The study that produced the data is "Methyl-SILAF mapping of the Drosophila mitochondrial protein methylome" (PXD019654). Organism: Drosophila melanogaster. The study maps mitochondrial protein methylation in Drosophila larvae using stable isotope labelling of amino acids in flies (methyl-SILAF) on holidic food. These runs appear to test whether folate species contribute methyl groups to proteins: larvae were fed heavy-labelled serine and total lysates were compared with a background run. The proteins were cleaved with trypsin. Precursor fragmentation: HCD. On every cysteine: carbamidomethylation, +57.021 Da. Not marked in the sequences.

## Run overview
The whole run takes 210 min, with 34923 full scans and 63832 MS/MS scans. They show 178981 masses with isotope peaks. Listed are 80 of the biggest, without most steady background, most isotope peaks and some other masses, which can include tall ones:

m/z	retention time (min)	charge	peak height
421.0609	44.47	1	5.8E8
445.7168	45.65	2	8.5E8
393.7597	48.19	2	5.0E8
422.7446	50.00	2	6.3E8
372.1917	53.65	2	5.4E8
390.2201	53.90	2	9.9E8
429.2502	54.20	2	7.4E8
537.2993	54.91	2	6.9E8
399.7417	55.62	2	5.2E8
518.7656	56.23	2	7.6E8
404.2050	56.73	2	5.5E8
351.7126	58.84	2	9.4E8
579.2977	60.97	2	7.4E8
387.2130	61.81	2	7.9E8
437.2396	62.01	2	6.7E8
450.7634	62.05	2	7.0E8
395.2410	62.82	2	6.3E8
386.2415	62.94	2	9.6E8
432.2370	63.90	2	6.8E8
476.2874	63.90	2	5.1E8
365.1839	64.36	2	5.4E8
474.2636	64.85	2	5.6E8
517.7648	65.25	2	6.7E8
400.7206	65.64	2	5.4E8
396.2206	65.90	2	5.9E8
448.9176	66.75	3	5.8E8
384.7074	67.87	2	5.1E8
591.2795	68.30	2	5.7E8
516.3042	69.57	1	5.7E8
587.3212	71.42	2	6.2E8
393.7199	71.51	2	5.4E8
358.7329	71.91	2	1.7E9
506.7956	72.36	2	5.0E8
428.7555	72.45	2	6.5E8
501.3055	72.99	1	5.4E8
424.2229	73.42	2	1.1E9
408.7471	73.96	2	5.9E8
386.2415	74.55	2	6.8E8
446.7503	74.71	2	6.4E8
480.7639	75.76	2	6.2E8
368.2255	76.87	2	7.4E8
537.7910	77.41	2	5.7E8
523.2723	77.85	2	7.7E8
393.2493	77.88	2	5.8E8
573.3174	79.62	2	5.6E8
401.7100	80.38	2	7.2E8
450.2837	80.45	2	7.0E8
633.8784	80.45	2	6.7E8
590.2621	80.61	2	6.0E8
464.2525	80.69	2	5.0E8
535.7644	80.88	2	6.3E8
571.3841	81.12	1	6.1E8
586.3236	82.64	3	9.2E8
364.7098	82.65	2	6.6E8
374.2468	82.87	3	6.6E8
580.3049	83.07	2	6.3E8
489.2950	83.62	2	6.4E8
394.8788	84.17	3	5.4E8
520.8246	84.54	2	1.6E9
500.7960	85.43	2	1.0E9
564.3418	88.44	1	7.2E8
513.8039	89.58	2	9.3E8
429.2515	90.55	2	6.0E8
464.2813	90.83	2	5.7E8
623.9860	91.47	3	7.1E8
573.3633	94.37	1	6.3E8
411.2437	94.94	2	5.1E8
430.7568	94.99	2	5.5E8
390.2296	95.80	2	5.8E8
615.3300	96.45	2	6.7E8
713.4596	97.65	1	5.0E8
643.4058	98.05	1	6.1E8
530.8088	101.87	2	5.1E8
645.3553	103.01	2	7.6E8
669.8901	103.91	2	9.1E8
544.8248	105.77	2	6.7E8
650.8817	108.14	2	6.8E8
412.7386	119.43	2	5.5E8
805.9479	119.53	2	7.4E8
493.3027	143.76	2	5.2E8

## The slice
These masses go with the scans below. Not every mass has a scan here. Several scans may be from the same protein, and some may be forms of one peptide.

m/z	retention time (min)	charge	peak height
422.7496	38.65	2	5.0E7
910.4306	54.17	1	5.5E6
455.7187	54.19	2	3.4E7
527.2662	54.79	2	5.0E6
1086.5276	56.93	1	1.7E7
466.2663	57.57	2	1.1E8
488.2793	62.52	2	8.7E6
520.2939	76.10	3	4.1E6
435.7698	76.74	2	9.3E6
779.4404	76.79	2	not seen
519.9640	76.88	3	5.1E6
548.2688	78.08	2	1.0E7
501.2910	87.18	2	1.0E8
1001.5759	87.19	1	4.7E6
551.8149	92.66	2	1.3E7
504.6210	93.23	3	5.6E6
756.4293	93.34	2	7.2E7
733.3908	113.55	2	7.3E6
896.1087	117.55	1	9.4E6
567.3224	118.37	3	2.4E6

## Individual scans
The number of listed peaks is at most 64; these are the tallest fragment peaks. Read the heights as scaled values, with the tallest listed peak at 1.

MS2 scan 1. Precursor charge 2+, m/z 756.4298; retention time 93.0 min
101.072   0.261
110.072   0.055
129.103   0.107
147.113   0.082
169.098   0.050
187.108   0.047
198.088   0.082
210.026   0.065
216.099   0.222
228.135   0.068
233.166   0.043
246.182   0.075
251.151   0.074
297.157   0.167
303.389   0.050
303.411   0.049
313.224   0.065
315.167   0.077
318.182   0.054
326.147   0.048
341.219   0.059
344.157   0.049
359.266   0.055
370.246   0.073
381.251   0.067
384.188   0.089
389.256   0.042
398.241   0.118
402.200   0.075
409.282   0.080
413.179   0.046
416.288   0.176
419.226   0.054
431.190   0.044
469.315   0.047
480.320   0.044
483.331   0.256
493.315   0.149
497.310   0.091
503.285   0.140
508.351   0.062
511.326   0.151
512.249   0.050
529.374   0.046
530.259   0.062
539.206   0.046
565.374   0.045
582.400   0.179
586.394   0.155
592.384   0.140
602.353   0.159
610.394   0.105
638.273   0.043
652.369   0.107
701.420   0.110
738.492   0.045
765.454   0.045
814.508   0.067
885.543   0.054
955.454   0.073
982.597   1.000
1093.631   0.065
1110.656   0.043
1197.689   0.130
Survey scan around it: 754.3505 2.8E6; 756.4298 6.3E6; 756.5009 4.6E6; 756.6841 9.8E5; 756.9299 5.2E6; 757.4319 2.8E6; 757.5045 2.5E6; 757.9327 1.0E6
Annotation:
* 147.113 = y(1) +K
* 503.285 = y(5)
* 602.353 = y(6) +V
* 701.420 = y(7) +V
* 814.508 = y(8) +L
* 885.543 = y(9) +A
* 982.597 = y(10) +P
* 1110.656 = y(11) +Q
* 1197.689 = y(12) +S
* 187.108 = b(2) +VS
* 315.167 = b(3) +Q
* 402.200 = b(4) +S
* 530.259 = b(5) +Q
* 129.103 = y(1)-H2O
* 313.224 = y(3)-H2O
* 1093.631 = y(11)-NH3
* 169.098 = b(2)-H2O
* 297.157 = b(3)-H2O
* 384.188 = b(4)-H2O
* 512.249 = b(5)-H2O
* 326.147 = QSQ-H2O internal
* 344.157 = QSQ internal
* 381.251 = PALV internal
* 431.190 = SQSQ internal
* 480.320 = PALVV internal
* 101.072 = immonium Q
Putative IDs:
1) VSQSQPALVVGDIAK, 99%
Source protein: RH24570p (CG2907, Q8IGG7)

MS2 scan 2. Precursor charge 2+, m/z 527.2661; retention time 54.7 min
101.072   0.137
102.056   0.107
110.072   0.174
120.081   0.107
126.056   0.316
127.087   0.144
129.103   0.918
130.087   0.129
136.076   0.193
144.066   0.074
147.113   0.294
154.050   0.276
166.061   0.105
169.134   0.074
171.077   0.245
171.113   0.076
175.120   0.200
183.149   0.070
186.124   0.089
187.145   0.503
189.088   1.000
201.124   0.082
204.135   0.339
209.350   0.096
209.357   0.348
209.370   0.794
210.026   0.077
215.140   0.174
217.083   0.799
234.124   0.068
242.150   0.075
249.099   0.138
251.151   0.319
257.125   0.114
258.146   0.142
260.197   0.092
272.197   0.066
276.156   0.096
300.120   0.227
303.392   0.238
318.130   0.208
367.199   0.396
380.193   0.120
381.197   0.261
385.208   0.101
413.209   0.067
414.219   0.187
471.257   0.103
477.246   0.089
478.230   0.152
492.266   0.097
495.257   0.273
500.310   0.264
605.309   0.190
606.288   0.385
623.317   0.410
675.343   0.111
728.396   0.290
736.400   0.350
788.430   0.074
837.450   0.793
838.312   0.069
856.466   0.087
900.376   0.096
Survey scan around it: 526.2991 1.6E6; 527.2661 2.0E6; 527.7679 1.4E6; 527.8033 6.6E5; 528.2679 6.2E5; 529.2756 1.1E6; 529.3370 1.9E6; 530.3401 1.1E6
Annotation:
* 147.113 = y(1) +K
* 204.135 = y(2) +G
* 367.199 = y(3) +Y
* 495.257 = y(4) +Q
* 623.317 = y(5) +Q
* 736.400 = y(6) +L
* 837.450 = y(7) +T
* 217.083 = b(2) +SE
* 318.130 = b(3) +T
* 129.103 = y(1)-H2O
* 130.087 = y(1)-NH3
* 186.124 = y(2)-H2O
* 477.246 = y(4)-H2O
* 478.230 = y(4)-NH3
* 606.288 = y(5)-NH3
* 300.120 = b(3)-H2O
* 413.209 = b(4)-H2O
* 189.088 = a(2)
* 187.145 = TL-CO internal
* 215.140 = TL internal
* 242.150 = LQ internal
* 257.125 = QQ internal
* 471.257 = TLQQ internal
* 101.072 = immonium Q
* 102.056 = immonium E
* 136.076 = immonium Y
Putative IDs:
1) SETLQQYGK, 99%
Source protein: RH24570p (CG2907, Q8IGG7)

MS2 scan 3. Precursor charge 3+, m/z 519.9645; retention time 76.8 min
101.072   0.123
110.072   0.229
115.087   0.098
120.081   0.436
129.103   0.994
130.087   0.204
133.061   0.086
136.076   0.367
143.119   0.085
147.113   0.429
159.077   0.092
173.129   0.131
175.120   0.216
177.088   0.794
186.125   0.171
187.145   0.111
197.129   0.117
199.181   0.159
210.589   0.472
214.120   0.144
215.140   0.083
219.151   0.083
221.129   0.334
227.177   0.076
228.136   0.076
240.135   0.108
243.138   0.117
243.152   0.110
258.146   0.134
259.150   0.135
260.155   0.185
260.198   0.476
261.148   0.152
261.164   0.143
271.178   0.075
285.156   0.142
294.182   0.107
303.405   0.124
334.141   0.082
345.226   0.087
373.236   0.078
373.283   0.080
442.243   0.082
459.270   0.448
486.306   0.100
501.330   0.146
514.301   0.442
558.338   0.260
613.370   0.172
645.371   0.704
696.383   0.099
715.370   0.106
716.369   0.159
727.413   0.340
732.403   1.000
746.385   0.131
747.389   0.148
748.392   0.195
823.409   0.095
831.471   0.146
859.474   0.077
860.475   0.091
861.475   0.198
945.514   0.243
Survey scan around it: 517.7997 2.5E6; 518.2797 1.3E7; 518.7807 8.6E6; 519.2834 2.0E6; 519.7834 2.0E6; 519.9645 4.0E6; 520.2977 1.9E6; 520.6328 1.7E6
Annotation:
* 175.120 = y(1) +R
* 345.226 = y(3) +GI
* 459.270 = y(4) +N
* 558.338 = y(5) +V
* 645.371 = y(6) +S
* 732.403 = y(7) +S
* 831.471 = y(8) +V
* 945.514 = y(9) +N
* 514.301 = b(5)
* 613.370 = b(6) +V
* 727.413 = b(7) +N
* 271.178 = y(2)-NH3
* 442.243 = y(4)-NH3
* 715.370 = y(7)-NH3
* 486.306 = a(5)
* 285.156 = GNI internal
Putative IDs:
1) TKGNIVNVSSVNGIR, 99%
Source protein: RH24570p (CG2907, Q8IGG7)

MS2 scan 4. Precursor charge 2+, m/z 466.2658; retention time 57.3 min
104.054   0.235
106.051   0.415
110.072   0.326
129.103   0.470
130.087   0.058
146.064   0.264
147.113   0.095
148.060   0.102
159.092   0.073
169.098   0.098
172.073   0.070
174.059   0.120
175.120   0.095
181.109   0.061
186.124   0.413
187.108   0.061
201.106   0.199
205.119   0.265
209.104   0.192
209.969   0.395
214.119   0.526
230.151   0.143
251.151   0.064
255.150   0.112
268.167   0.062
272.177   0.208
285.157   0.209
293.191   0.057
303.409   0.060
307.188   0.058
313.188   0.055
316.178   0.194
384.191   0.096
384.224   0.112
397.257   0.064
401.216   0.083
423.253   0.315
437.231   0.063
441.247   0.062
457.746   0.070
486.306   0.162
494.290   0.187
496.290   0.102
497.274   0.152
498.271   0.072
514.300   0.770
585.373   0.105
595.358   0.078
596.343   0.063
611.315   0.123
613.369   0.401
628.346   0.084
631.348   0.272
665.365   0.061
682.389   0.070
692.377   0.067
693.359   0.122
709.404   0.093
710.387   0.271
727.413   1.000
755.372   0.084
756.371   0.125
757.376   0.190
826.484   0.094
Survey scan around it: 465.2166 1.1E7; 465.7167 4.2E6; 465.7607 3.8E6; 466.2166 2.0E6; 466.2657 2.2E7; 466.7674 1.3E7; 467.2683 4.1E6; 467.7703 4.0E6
Against scan 3, this peptide measures about 626.35 Da lighter. Recurring here: that scan's b(5), b(6) and b(7). Shifted by that mass: that scan's y(7) to 106.051 (y(1) here), y(8) to 205.119 (y(2) here).
Annotation:
* 106.051 = y(1) +S
* 205.119 = y(2) +V
* 230.151 = b(2) +TK
* 401.216 = b(4) +GN
* 514.300 = b(5) +I
* 613.369 = b(6) +V
* 307.188 = b(6)(2+)
* 727.413 = b(7) +N
* 826.484 = b(8) +V
* 187.108 = y(2)-H2O
* 384.191 = b(4)-NH3
* 496.290 = b(5)-H2O
* 497.274 = b(5)-NH3
* 595.358 = b(6)-H2O
* 596.343 = b(6)-NH3
* 709.404 = b(7)-H2O
* 710.387 = b(7)-NH3
* 486.306 = a(5)
* 585.373 = a(6)
* 285.157 = GNI internal
* 313.188 = VNV internal
* 384.224 = GNIV internal
* 441.247 = NIVN internal
Putative IDs:
1) TKGNIVNVS, 98%
Source protein: RH24570p (CG2907, Q8IGG7)

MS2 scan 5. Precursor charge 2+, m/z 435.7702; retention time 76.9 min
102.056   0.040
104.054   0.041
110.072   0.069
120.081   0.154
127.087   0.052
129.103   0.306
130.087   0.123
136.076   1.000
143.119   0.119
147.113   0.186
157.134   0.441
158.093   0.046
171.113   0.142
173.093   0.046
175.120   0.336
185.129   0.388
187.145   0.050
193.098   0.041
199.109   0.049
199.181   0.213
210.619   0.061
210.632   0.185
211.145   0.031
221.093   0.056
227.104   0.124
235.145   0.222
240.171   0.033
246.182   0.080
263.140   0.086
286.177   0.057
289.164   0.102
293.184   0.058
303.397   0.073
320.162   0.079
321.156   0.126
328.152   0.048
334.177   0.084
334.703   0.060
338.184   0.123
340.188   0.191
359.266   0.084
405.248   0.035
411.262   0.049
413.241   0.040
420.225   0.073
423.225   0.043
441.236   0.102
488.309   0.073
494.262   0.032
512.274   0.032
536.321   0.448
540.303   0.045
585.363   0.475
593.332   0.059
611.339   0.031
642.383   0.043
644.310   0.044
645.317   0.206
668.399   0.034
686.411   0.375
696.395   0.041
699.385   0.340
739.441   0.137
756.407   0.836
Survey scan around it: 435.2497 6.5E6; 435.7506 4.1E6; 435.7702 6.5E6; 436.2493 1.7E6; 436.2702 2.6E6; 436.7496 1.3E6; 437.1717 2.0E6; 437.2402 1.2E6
Annotation:
* 147.113 = y(1) +K
* 246.182 = y(2) +V
* 359.266 = y(3) +L
* 488.309 = y(4) +E
* 585.363 = y(5) +P
* 293.184 = y(5)(2+)
* 686.411 = y(6) +T
* 185.129 = b(2) +LA
* 286.177 = b(3) +T
* 512.274 = b(5) +PE
* 129.103 = y(1)-H2O
* 130.087 = y(1)-NH3
* 668.399 = y(6)-H2O
* 334.703 = y(6)-H2O(2+)
* 739.441 = y(7)-H2O
* 494.262 = b(5)-H2O
* 157.134 = a(2)
* 328.152 = TPE internal
* 340.188 = PEL internal
* 441.236 = TPEL internal
* 102.056 = immonium E
Putative IDs:
1) LATPELVK, 99%
Source protein: RH24570p (CG2907, Q8IGG7)

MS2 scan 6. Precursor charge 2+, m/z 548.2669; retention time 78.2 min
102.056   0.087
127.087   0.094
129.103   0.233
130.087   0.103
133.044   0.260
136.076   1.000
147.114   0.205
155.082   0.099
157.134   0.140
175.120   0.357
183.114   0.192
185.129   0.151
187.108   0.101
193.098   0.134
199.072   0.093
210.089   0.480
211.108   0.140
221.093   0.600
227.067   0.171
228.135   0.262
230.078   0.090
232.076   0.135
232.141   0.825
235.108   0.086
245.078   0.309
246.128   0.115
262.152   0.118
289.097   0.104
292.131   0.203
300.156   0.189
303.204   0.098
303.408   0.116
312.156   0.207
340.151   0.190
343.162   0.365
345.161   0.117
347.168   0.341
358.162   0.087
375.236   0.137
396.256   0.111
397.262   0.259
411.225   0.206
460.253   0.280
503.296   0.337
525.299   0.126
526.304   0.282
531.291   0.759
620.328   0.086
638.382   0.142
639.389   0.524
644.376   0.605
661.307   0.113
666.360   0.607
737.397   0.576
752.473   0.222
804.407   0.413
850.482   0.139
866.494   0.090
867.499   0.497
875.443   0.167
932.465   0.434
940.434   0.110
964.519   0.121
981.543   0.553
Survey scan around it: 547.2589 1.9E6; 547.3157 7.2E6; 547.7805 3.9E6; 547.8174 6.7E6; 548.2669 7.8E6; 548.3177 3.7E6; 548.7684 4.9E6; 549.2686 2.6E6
Annotation:
* 175.120 = y(1) +R
* 232.141 = y(2) +G
* 347.168 = y(3) +N[Deamidated]
* 460.253 = y(4) +L
* 531.291 = y(5) +A
* 644.376 = y(6) +L
* 804.407 = y(7) +C
* 875.443 = y(8) +A
* 932.465 = y(9) +G
* 221.093 = b(2) +YG
* 292.131 = b(3) +A
* 193.098 = a(2)
* 289.097 = GAC internal
* 300.156 = ALN[Deamidated] internal
* 345.161 = ACL internal
* 133.044 = immonium C(cam)
* 136.076 = immonium Y
Putative IDs:
1) YGACLALN[Deamidated]GR, 99%
Source protein: RH24570p (CG2907, Q8IGG7)

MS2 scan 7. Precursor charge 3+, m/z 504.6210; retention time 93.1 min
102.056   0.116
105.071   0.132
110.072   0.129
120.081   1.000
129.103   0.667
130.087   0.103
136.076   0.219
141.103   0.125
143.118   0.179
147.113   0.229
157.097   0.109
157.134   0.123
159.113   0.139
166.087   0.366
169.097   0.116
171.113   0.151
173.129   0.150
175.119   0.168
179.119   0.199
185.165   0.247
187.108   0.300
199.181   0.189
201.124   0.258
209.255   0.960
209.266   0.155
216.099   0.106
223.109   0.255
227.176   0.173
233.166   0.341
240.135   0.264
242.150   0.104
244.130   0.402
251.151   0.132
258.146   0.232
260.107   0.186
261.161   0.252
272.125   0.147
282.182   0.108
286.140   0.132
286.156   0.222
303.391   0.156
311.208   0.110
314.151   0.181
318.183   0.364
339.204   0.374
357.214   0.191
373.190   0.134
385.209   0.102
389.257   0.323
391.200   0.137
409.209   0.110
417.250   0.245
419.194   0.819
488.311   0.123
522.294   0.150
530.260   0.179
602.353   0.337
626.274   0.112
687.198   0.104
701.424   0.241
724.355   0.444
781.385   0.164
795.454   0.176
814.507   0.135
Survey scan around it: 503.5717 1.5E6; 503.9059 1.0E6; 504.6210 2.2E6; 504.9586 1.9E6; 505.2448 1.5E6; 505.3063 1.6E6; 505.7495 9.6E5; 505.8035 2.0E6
The same neutral mass as scan 1, in a different charge state and at about the same time. The peaks in common include that scan's b(2), b(5), y(1), y(6), y(7) and y(8).
Annotation:
* 147.113 = y(1) +K
* 602.353 = y(6)
* 701.424 = y(7) +V
* 814.507 = y(8) +L
* 187.108 = b(2) +VS
* 530.260 = b(5) +QSQ
* 129.103 = y(1)-H2O
* 130.087 = y(1)-NH3
* 201.124 = y(2)-NH3
* 169.097 = b(2)-H2O
* 159.113 = a(2)
Putative IDs:
1) VSQSQPALVVGDIAK, 90%
Source protein: RH24570p (CG2907, Q8IGG7)

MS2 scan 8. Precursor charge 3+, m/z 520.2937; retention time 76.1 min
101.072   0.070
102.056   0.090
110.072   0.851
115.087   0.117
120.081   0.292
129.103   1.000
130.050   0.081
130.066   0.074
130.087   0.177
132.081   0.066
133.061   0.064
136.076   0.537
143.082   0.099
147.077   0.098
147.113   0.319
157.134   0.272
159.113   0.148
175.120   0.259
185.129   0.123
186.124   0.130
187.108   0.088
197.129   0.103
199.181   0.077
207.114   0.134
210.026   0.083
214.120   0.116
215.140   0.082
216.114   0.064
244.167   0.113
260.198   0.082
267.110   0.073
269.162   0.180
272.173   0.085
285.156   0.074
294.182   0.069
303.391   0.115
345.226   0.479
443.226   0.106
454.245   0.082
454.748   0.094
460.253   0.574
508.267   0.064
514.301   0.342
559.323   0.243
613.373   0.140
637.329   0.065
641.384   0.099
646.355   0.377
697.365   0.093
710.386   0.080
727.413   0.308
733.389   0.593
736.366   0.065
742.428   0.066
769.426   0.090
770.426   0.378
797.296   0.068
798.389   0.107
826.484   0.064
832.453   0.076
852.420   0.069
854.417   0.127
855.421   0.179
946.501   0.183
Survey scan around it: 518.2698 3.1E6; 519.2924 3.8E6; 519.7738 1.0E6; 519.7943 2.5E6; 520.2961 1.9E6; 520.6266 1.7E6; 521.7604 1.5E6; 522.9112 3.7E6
Against scan 3, this peptide measures about 0.99 Da heavier. The peaks in common include that scan's b(5), b(6), b(7), y(1) and y(3). Shifted by that mass: scan 3's y(4) to 460.253, y(5) to 559.323, y(6) to 646.355, y(7) to 733.389, y(8) to 832.453.
Annotation:
* 175.120 = y(1) +R
* 345.226 = y(3) +GI
* 460.253 = y(4) +N[Deamidated]
* 559.323 = y(5) +V
* 646.355 = y(6) +S
* 733.389 = y(7) +S
* 832.453 = y(8) +V
* 946.501 = y(9) +N
* 514.301 = b(5)
* 613.373 = b(6) +V
* 727.413 = b(7) +N
* 826.484 = b(8) +V
* 443.226 = y(4)-NH3
* 269.162 = b(3)-H2O
* 710.386 = b(7)-NH3
* 285.156 = GNI internal
Putative IDs:
1) TKGNIVNVSSVN[Deamidated]GIR, 99%
Source protein: RH24570p (CG2907, Q8IGG7)

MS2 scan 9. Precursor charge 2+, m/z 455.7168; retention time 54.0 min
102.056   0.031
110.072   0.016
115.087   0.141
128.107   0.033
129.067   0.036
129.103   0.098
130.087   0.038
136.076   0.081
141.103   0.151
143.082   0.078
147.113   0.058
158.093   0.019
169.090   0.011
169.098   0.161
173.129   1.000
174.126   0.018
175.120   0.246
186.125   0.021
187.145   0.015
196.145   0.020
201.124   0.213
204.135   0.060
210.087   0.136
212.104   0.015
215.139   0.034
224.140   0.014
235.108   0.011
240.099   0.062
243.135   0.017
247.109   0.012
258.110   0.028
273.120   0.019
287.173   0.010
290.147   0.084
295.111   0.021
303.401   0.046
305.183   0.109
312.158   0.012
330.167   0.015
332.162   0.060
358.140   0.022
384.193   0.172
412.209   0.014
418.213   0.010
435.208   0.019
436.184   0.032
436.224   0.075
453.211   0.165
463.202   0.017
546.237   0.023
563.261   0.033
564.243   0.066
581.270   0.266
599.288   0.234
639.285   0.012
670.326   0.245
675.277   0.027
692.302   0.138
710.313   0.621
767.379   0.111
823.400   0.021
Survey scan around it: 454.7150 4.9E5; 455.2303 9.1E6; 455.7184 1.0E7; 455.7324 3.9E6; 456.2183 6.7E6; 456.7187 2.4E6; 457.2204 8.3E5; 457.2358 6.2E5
Annotation:
* 175.120 = y(1) +R
* 290.147 = y(2) +D
* 453.211 = y(3) +Y
* 581.270 = y(4) +Q
* 710.313 = y(5) +E
* 823.400 = y(6) +L
* 201.124 = b(2) +SL
* 330.167 = b(3) +E
* 158.093 = y(1)-NH3
* 273.120 = y(2)-NH3
* 436.184 = y(3)-NH3
* 563.261 = y(4)-H2O
* 564.243 = y(4)-NH3
* 692.302 = y(5)-H2O
* 312.158 = b(3)-H2O
* 173.129 = a(2)
* 215.139 = LE-CO internal
* 240.099 = EQ-H2O internal
* 243.135 = LE internal
* 258.110 = EQ internal
* 102.056 = immonium E
* 136.076 = immonium Y
Putative IDs:
1) SLEQYDR, 99%
Source protein: RH24570p (CG2907, Q8IGG7)

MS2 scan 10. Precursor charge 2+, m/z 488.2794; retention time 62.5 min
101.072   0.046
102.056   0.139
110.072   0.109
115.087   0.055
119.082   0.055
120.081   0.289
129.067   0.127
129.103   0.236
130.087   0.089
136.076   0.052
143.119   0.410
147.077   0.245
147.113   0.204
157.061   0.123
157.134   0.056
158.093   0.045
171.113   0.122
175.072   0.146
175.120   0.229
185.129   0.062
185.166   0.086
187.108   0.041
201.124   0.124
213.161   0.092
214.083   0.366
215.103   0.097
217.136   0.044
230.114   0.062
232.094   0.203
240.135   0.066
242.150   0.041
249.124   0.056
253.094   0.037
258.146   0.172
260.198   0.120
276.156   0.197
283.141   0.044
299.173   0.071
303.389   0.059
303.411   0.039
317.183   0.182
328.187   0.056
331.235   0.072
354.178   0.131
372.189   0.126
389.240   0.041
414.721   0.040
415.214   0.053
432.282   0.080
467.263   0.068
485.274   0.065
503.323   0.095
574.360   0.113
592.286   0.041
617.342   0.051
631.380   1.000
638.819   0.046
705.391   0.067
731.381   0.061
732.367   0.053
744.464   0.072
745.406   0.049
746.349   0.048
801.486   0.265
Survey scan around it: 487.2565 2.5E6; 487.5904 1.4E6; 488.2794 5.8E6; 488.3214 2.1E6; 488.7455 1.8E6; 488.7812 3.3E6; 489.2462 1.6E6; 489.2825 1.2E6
Annotation:
* 147.113 = y(1) +K
* 260.198 = y(2) +I
* 331.235 = y(3) +A
* 432.282 = y(4) +T
* 503.323 = y(5) +A
* 574.360 = y(6) +A
* 631.380 = y(7) +G
* 744.464 = y(8) +I
* 801.486 = y(9) +G
* 175.072 = b(2) +SS
* 232.094 = b(3) +G
* 129.103 = y(1)-H2O
* 130.087 = y(1)-NH3
* 157.061 = b(2)-H2O
* 214.083 = b(3)-H2O
* 147.077 = a(2)
* 101.072 = GA-CO internal
* 129.067 = GA internal
* 143.119 = GI-CO internal
* 157.134 = AI-CO internal
* 171.113 = GI internal
* 185.129 = AI internal
* 240.135 = SGI-H2O internal
* 242.150 = IGA internal
* 258.146 = SGI internal
* 299.173 = GIGA internal
Putative IDs:
1) SSGIGAATAIK, 99%
Source protein: RH24570p (CG2907, Q8IGG7)

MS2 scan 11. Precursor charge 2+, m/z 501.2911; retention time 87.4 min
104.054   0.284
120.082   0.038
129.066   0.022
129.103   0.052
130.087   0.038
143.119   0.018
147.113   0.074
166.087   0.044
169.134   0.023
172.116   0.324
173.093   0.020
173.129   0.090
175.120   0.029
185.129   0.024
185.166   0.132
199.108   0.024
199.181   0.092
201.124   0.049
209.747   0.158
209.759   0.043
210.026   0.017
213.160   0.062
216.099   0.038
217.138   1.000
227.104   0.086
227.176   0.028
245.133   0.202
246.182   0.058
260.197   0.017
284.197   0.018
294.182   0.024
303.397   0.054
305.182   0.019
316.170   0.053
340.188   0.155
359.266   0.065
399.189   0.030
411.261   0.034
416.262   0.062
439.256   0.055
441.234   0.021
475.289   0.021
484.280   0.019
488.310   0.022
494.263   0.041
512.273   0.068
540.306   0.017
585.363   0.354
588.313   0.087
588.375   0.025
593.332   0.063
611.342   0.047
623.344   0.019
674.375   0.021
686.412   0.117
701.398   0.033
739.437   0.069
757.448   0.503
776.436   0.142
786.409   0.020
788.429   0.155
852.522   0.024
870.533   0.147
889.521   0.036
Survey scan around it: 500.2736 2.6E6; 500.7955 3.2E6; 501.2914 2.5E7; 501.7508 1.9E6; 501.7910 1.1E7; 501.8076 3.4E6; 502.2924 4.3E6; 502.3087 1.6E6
Relative to scan 5, this peptide measures about 131.04 Da heavier. Recurring here: scan 5's y(1), y(2), y(3), y(4), y(5) and y(6). Shifted by that mass: scan 5's b(2) to 316.170 (b(3) here).
Annotation:
* 147.113 = y(1) +K
* 246.182 = y(2) +V
* 359.266 = y(3) +L
* 488.310 = y(4) +E
* 585.363 = y(5) +P
* 686.412 = y(6) +T
* 757.448 = y(7) +A
* 870.533 = y(8) +L
* 245.133 = b(2) +ML
* 316.170 = b(3) +A
* 129.103 = y(1)-H2O
* 130.087 = y(1)-NH3
* 739.437 = y(7)-H2O
* 852.522 = y(8)-H2O
* 217.138 = a(2)
* 173.093 = AT internal
* 185.129 = LA internal
* 185.166 = LV-CO internal
* 199.108 = TP internal
* 213.160 = LV internal
* 227.104 = PE internal
* 340.188 = PEL internal
* 399.189 = ATPE internal
* 439.256 = PELV internal
* 441.234 = TPEL internal
* 104.054 = immonium M
Putative IDs:
1) MLATPELVK, 99%
Source protein: RH24570p (CG2907, Q8IGG7)

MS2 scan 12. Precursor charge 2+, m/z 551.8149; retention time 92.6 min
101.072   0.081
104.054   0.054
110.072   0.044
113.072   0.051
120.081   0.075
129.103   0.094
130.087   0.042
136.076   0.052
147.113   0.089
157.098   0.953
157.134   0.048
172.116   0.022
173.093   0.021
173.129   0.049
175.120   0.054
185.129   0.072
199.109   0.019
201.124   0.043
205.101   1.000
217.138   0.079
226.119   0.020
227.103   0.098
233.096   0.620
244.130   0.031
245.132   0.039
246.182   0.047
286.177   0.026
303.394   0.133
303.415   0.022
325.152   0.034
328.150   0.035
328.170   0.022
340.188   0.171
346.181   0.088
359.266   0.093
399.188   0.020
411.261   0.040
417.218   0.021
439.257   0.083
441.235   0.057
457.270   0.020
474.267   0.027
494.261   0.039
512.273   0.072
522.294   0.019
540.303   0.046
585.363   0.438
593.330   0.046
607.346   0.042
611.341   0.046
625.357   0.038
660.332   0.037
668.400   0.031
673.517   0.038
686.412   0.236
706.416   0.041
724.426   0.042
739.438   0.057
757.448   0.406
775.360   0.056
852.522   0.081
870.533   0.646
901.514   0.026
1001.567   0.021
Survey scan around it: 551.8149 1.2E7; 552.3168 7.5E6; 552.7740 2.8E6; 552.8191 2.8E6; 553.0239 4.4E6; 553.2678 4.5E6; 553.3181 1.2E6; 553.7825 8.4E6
Relative to scan 11, the neutral mass is about 101.05 Da heavier. The peaks in common include that scan's y(1), y(2), y(3), y(5), y(6), y(7) and y(8). Shifted by that mass: scan 11's b(2) to 346.181 (b(3) here), b(3) to 417.218 (b(4) here).
Annotation:
* 147.113 = y(1) +K
* 246.182 = y(2) +V
* 359.266 = y(3) +L
* 585.363 = y(5) +PE
* 686.412 = y(6) +T
* 757.448 = y(7) +A
* 870.533 = y(8) +L
* 1001.567 = y(9) +M
* 233.096 = b(2) +TM
* 346.181 = b(3) +L
* 417.218 = b(4) +A
* 129.103 = y(1)-H2O
* 130.087 = y(1)-NH3
* 668.400 = y(6)-H2O
* 739.438 = y(7)-H2O
* 852.522 = y(8)-H2O
* 328.170 = b(3)-H2O
* 205.101 = a(2)
* 157.134 = LA-CO internal
* 173.093 = AT internal
* 185.129 = LA internal
* 199.109 = TP internal
* 217.138 = ML-CO internal
* 227.103 = PE internal
* 245.132 = ML internal
* 286.177 = LAT internal
* 328.150 = TPE internal
* 340.188 = PEL internal
* 399.188 = ATPE internal
* 439.257 = PELV internal
* 441.235 = TPEL internal
* 104.054 = immonium M
Putative IDs:
1) TMLATPELVK, 99%
Source protein: RH24570p (CG2907, Q8IGG7)

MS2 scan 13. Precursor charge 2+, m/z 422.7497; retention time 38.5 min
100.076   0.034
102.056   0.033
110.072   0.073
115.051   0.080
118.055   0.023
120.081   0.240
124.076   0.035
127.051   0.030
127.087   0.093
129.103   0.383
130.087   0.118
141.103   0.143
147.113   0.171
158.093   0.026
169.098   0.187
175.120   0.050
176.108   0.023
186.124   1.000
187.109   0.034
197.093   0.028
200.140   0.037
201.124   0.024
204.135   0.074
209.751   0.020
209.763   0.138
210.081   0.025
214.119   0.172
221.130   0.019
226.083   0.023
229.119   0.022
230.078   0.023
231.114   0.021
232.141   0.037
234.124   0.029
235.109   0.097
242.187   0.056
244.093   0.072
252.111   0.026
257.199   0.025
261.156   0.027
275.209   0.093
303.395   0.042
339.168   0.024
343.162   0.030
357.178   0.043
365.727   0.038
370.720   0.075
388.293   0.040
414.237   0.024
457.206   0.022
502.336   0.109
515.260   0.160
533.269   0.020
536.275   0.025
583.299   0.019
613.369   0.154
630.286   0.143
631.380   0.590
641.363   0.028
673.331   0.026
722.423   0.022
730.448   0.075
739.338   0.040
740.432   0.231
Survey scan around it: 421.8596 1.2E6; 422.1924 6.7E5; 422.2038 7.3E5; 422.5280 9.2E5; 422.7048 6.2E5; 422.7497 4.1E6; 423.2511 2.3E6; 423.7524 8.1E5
Annotation:
* 147.113 = y(1) +K
* 275.209 = y(2) +K
* 388.293 = y(3) +L
* 502.336 = y(4) +N
* 631.380 = y(5) +E
* 730.448 = y(6) +V
* 365.727 = y(6)(2+)
* 214.119 = b(2) +NV
* 343.162 = b(3) +E
* 457.206 = b(4) +N
* 129.103 = y(1)-H2O
* 130.087 = y(1)-NH3
* 257.199 = y(2)-H2O
* 613.369 = y(5)-H2O
* 197.093 = b(2)-NH3
* 186.124 = a(2)
* 414.237 = precursor-NH3(2+)
* 201.124 = VE-CO internal
* 226.083 = EN-H2O internal
* 229.119 = VE internal
* 242.187 = LK internal
* 244.093 = EN internal
* 339.168 = ENL-H2O internal
* 357.178 = ENL internal
* 102.056 = immonium E
Putative IDs:
1) NVENLKK, 99%
Source protein: RH24570p (CG2907, Q8IGG7)

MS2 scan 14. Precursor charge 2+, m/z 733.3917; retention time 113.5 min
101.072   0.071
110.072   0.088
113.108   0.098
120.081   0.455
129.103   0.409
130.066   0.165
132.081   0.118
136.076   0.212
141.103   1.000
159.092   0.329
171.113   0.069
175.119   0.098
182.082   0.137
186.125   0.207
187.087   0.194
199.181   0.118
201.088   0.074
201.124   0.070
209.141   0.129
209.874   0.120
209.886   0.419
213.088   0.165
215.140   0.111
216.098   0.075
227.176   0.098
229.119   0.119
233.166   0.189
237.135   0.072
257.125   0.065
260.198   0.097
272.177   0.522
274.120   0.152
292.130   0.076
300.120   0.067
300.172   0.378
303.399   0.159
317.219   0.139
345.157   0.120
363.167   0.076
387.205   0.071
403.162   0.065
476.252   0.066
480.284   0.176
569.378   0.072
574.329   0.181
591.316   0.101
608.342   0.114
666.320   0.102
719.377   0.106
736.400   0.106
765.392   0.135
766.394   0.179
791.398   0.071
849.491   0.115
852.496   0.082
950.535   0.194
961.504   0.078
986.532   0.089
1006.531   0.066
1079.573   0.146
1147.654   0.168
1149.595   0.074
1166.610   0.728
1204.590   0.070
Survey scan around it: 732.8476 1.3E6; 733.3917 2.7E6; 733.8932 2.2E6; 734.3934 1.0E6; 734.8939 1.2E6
Annotation:
* 260.198 = y(2) +KL
* 317.219 = y(3) +G
* 480.284 = y(4) +Y
* 608.342 = y(5) +Q
* 736.400 = y(6) +Q
* 849.491 = y(7) +L
* 950.535 = y(8) +T
* 1079.573 = y(9) +E
* 1166.610 = y(10) +S
* 300.172 = b(2) +IW
* 387.205 = b(3) +S
* 591.316 = y(5)-NH3
* 719.377 = y(6)-NH3
* 272.177 = a(2)
* 403.162 = WSE internal
* 101.072 = immonium Q
* 136.076 = immonium Y
* 159.092 = immonium W
Putative IDs:
1) IWSETLQQYGKL, 99%
Source protein: RH24570p (CG2907, Q8IGG7)

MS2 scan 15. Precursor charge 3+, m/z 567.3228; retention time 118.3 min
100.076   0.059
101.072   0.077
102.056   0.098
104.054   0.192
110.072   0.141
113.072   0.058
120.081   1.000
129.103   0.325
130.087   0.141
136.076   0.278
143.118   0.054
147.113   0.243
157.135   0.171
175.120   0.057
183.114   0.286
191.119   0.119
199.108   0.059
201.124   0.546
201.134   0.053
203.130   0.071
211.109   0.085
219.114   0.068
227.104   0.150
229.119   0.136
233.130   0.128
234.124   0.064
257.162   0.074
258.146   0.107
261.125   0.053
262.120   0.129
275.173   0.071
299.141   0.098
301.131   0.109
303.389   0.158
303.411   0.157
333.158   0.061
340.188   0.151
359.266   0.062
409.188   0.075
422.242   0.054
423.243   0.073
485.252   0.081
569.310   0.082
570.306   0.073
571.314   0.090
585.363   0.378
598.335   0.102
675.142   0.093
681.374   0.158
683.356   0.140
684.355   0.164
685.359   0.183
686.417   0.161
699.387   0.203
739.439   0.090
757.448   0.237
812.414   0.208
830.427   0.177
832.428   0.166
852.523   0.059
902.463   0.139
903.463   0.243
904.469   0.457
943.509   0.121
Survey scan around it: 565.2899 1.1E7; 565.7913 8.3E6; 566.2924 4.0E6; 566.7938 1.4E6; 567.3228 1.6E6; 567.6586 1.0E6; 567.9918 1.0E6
Compared with scan 12, the neutral mass is about 597.33 Da heavier. The peaks in common include that scan's y(1), y(3), y(5), y(6) and y(7). Shifted by that mass: that scan's b(2) to 830.427 (b(7) here), b(3) to 943.509 (b(8) here).
Annotation:
* 147.113 = y(1) +K
* 359.266 = y(3) +LV
* 585.363 = y(5) +PE
* 686.417 = y(6) +T
* 757.448 = y(7) +A
* 485.252 = b(4)
* 598.335 = b(5) +L
* 699.387 = b(6) +T
* 830.427 = b(7) +M
* 943.509 = b(8) +L
* 129.103 = y(1)-H2O
* 130.087 = y(1)-NH3
* 739.439 = y(7)-H2O
* 852.523 = y(8)-H2O
* 234.124 = b(4)-H2O(2+)
* 681.374 = b(6)-H2O
* 812.414 = b(7)-H2O
* 157.135 = a(2)
* 340.188 = PEL internal
* 102.056 = immonium E
* 104.054 = immonium M
* 110.072 = immonium H
* 136.076 = immonium Y
Putative IDs:
1) AIYHLTMLATPELVK, 99%
Source protein: RH24570p (CG2907, Q8IGG7)

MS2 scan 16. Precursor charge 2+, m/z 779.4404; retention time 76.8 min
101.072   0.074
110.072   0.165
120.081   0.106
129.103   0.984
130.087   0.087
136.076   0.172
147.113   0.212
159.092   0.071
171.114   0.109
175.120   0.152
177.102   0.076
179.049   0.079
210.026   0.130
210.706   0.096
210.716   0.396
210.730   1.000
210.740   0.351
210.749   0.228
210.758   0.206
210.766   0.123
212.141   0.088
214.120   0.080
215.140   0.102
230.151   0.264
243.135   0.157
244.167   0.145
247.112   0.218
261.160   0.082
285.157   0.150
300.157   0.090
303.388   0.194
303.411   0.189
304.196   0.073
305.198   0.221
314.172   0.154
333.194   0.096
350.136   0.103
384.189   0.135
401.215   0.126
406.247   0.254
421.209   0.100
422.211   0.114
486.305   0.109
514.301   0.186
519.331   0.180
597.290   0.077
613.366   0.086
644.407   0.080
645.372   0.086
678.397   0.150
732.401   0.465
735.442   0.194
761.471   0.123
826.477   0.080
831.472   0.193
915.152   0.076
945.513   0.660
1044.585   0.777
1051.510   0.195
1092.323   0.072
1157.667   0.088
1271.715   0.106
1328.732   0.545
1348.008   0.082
The same neutral mass as scan 3, in a different charge state and at about the same time. The peaks in common include that scan's b(5), b(6), y(1), y(6), y(7), y(8) and y(9).
Annotation:
* 175.120 = y(1) +R
* 645.372 = y(6)
* 732.401 = y(7) +S
* 831.472 = y(8) +V
* 945.513 = y(9) +N
* 1044.585 = y(10) +V
* 1157.667 = y(11) +I
* 1271.715 = y(12) +N
* 1328.732 = y(13) +G
* 230.151 = b(2) +TK
* 401.215 = b(4) +GN
* 514.301 = b(5) +I
* 613.366 = b(6) +V
* 826.477 = b(8) +NV
* 212.141 = b(2)-H2O
* 384.189 = b(4)-NH3
* 486.305 = a(5)
* 285.157 = GNI internal
Putative IDs:
1) TKGNIVNVSSVNGIR, 99%
Source protein: RH24570p (CG2907, Q8IGG7)

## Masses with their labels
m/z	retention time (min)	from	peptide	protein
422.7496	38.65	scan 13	NVENLKK	RH24570p (Q8IGG7)
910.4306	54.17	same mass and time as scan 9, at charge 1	SLEQYDR	RH24570p (Q8IGG7)
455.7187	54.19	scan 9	SLEQYDR	RH24570p (Q8IGG7)
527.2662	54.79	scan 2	SETLQQYGK	RH24570p (Q8IGG7)
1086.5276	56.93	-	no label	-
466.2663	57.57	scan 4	TKGNIVNVS	RH24570p (Q8IGG7)
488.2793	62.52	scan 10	SSGIGAATAIK	RH24570p (Q8IGG7)
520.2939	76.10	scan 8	TKGNIVNVSSVN[Deamidated]GIR	RH24570p (Q8IGG7)
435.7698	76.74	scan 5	LATPELVK	RH24570p (Q8IGG7)
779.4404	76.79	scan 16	TKGNIVNVSSVNGIR	RH24570p (Q8IGG7)
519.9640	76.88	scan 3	TKGNIVNVSSVNGIR	RH24570p (Q8IGG7)
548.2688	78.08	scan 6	YGACLALN[Deamidated]GR	RH24570p (Q8IGG7)
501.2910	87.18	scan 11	MLATPELVK	RH24570p (Q8IGG7)
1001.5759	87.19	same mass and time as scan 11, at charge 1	MLATPELVK	RH24570p (Q8IGG7)
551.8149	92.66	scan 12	TMLATPELVK	RH24570p (Q8IGG7)
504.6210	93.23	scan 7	VSQSQPALVVGDIAK	RH24570p (Q8IGG7)
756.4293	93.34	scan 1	VSQSQPALVVGDIAK	RH24570p (Q8IGG7)
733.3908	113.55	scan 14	IWSETLQQYGKL	RH24570p (Q8IGG7)
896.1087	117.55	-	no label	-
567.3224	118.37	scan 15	AIYHLTMLATPELVK	RH24570p (Q8IGG7)

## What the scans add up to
- Scans 1, 2, 3, 4, 5, 6, 7, 8, 9, 10, 11, 12, 13, 14, 15 and 16: 13 peptides of RH24570p (CG2907, Q8IGG7). These scans cover residues 27-37, 41-57, 65-79, 86-97, 116-122 and 130-159 of its 269 residues.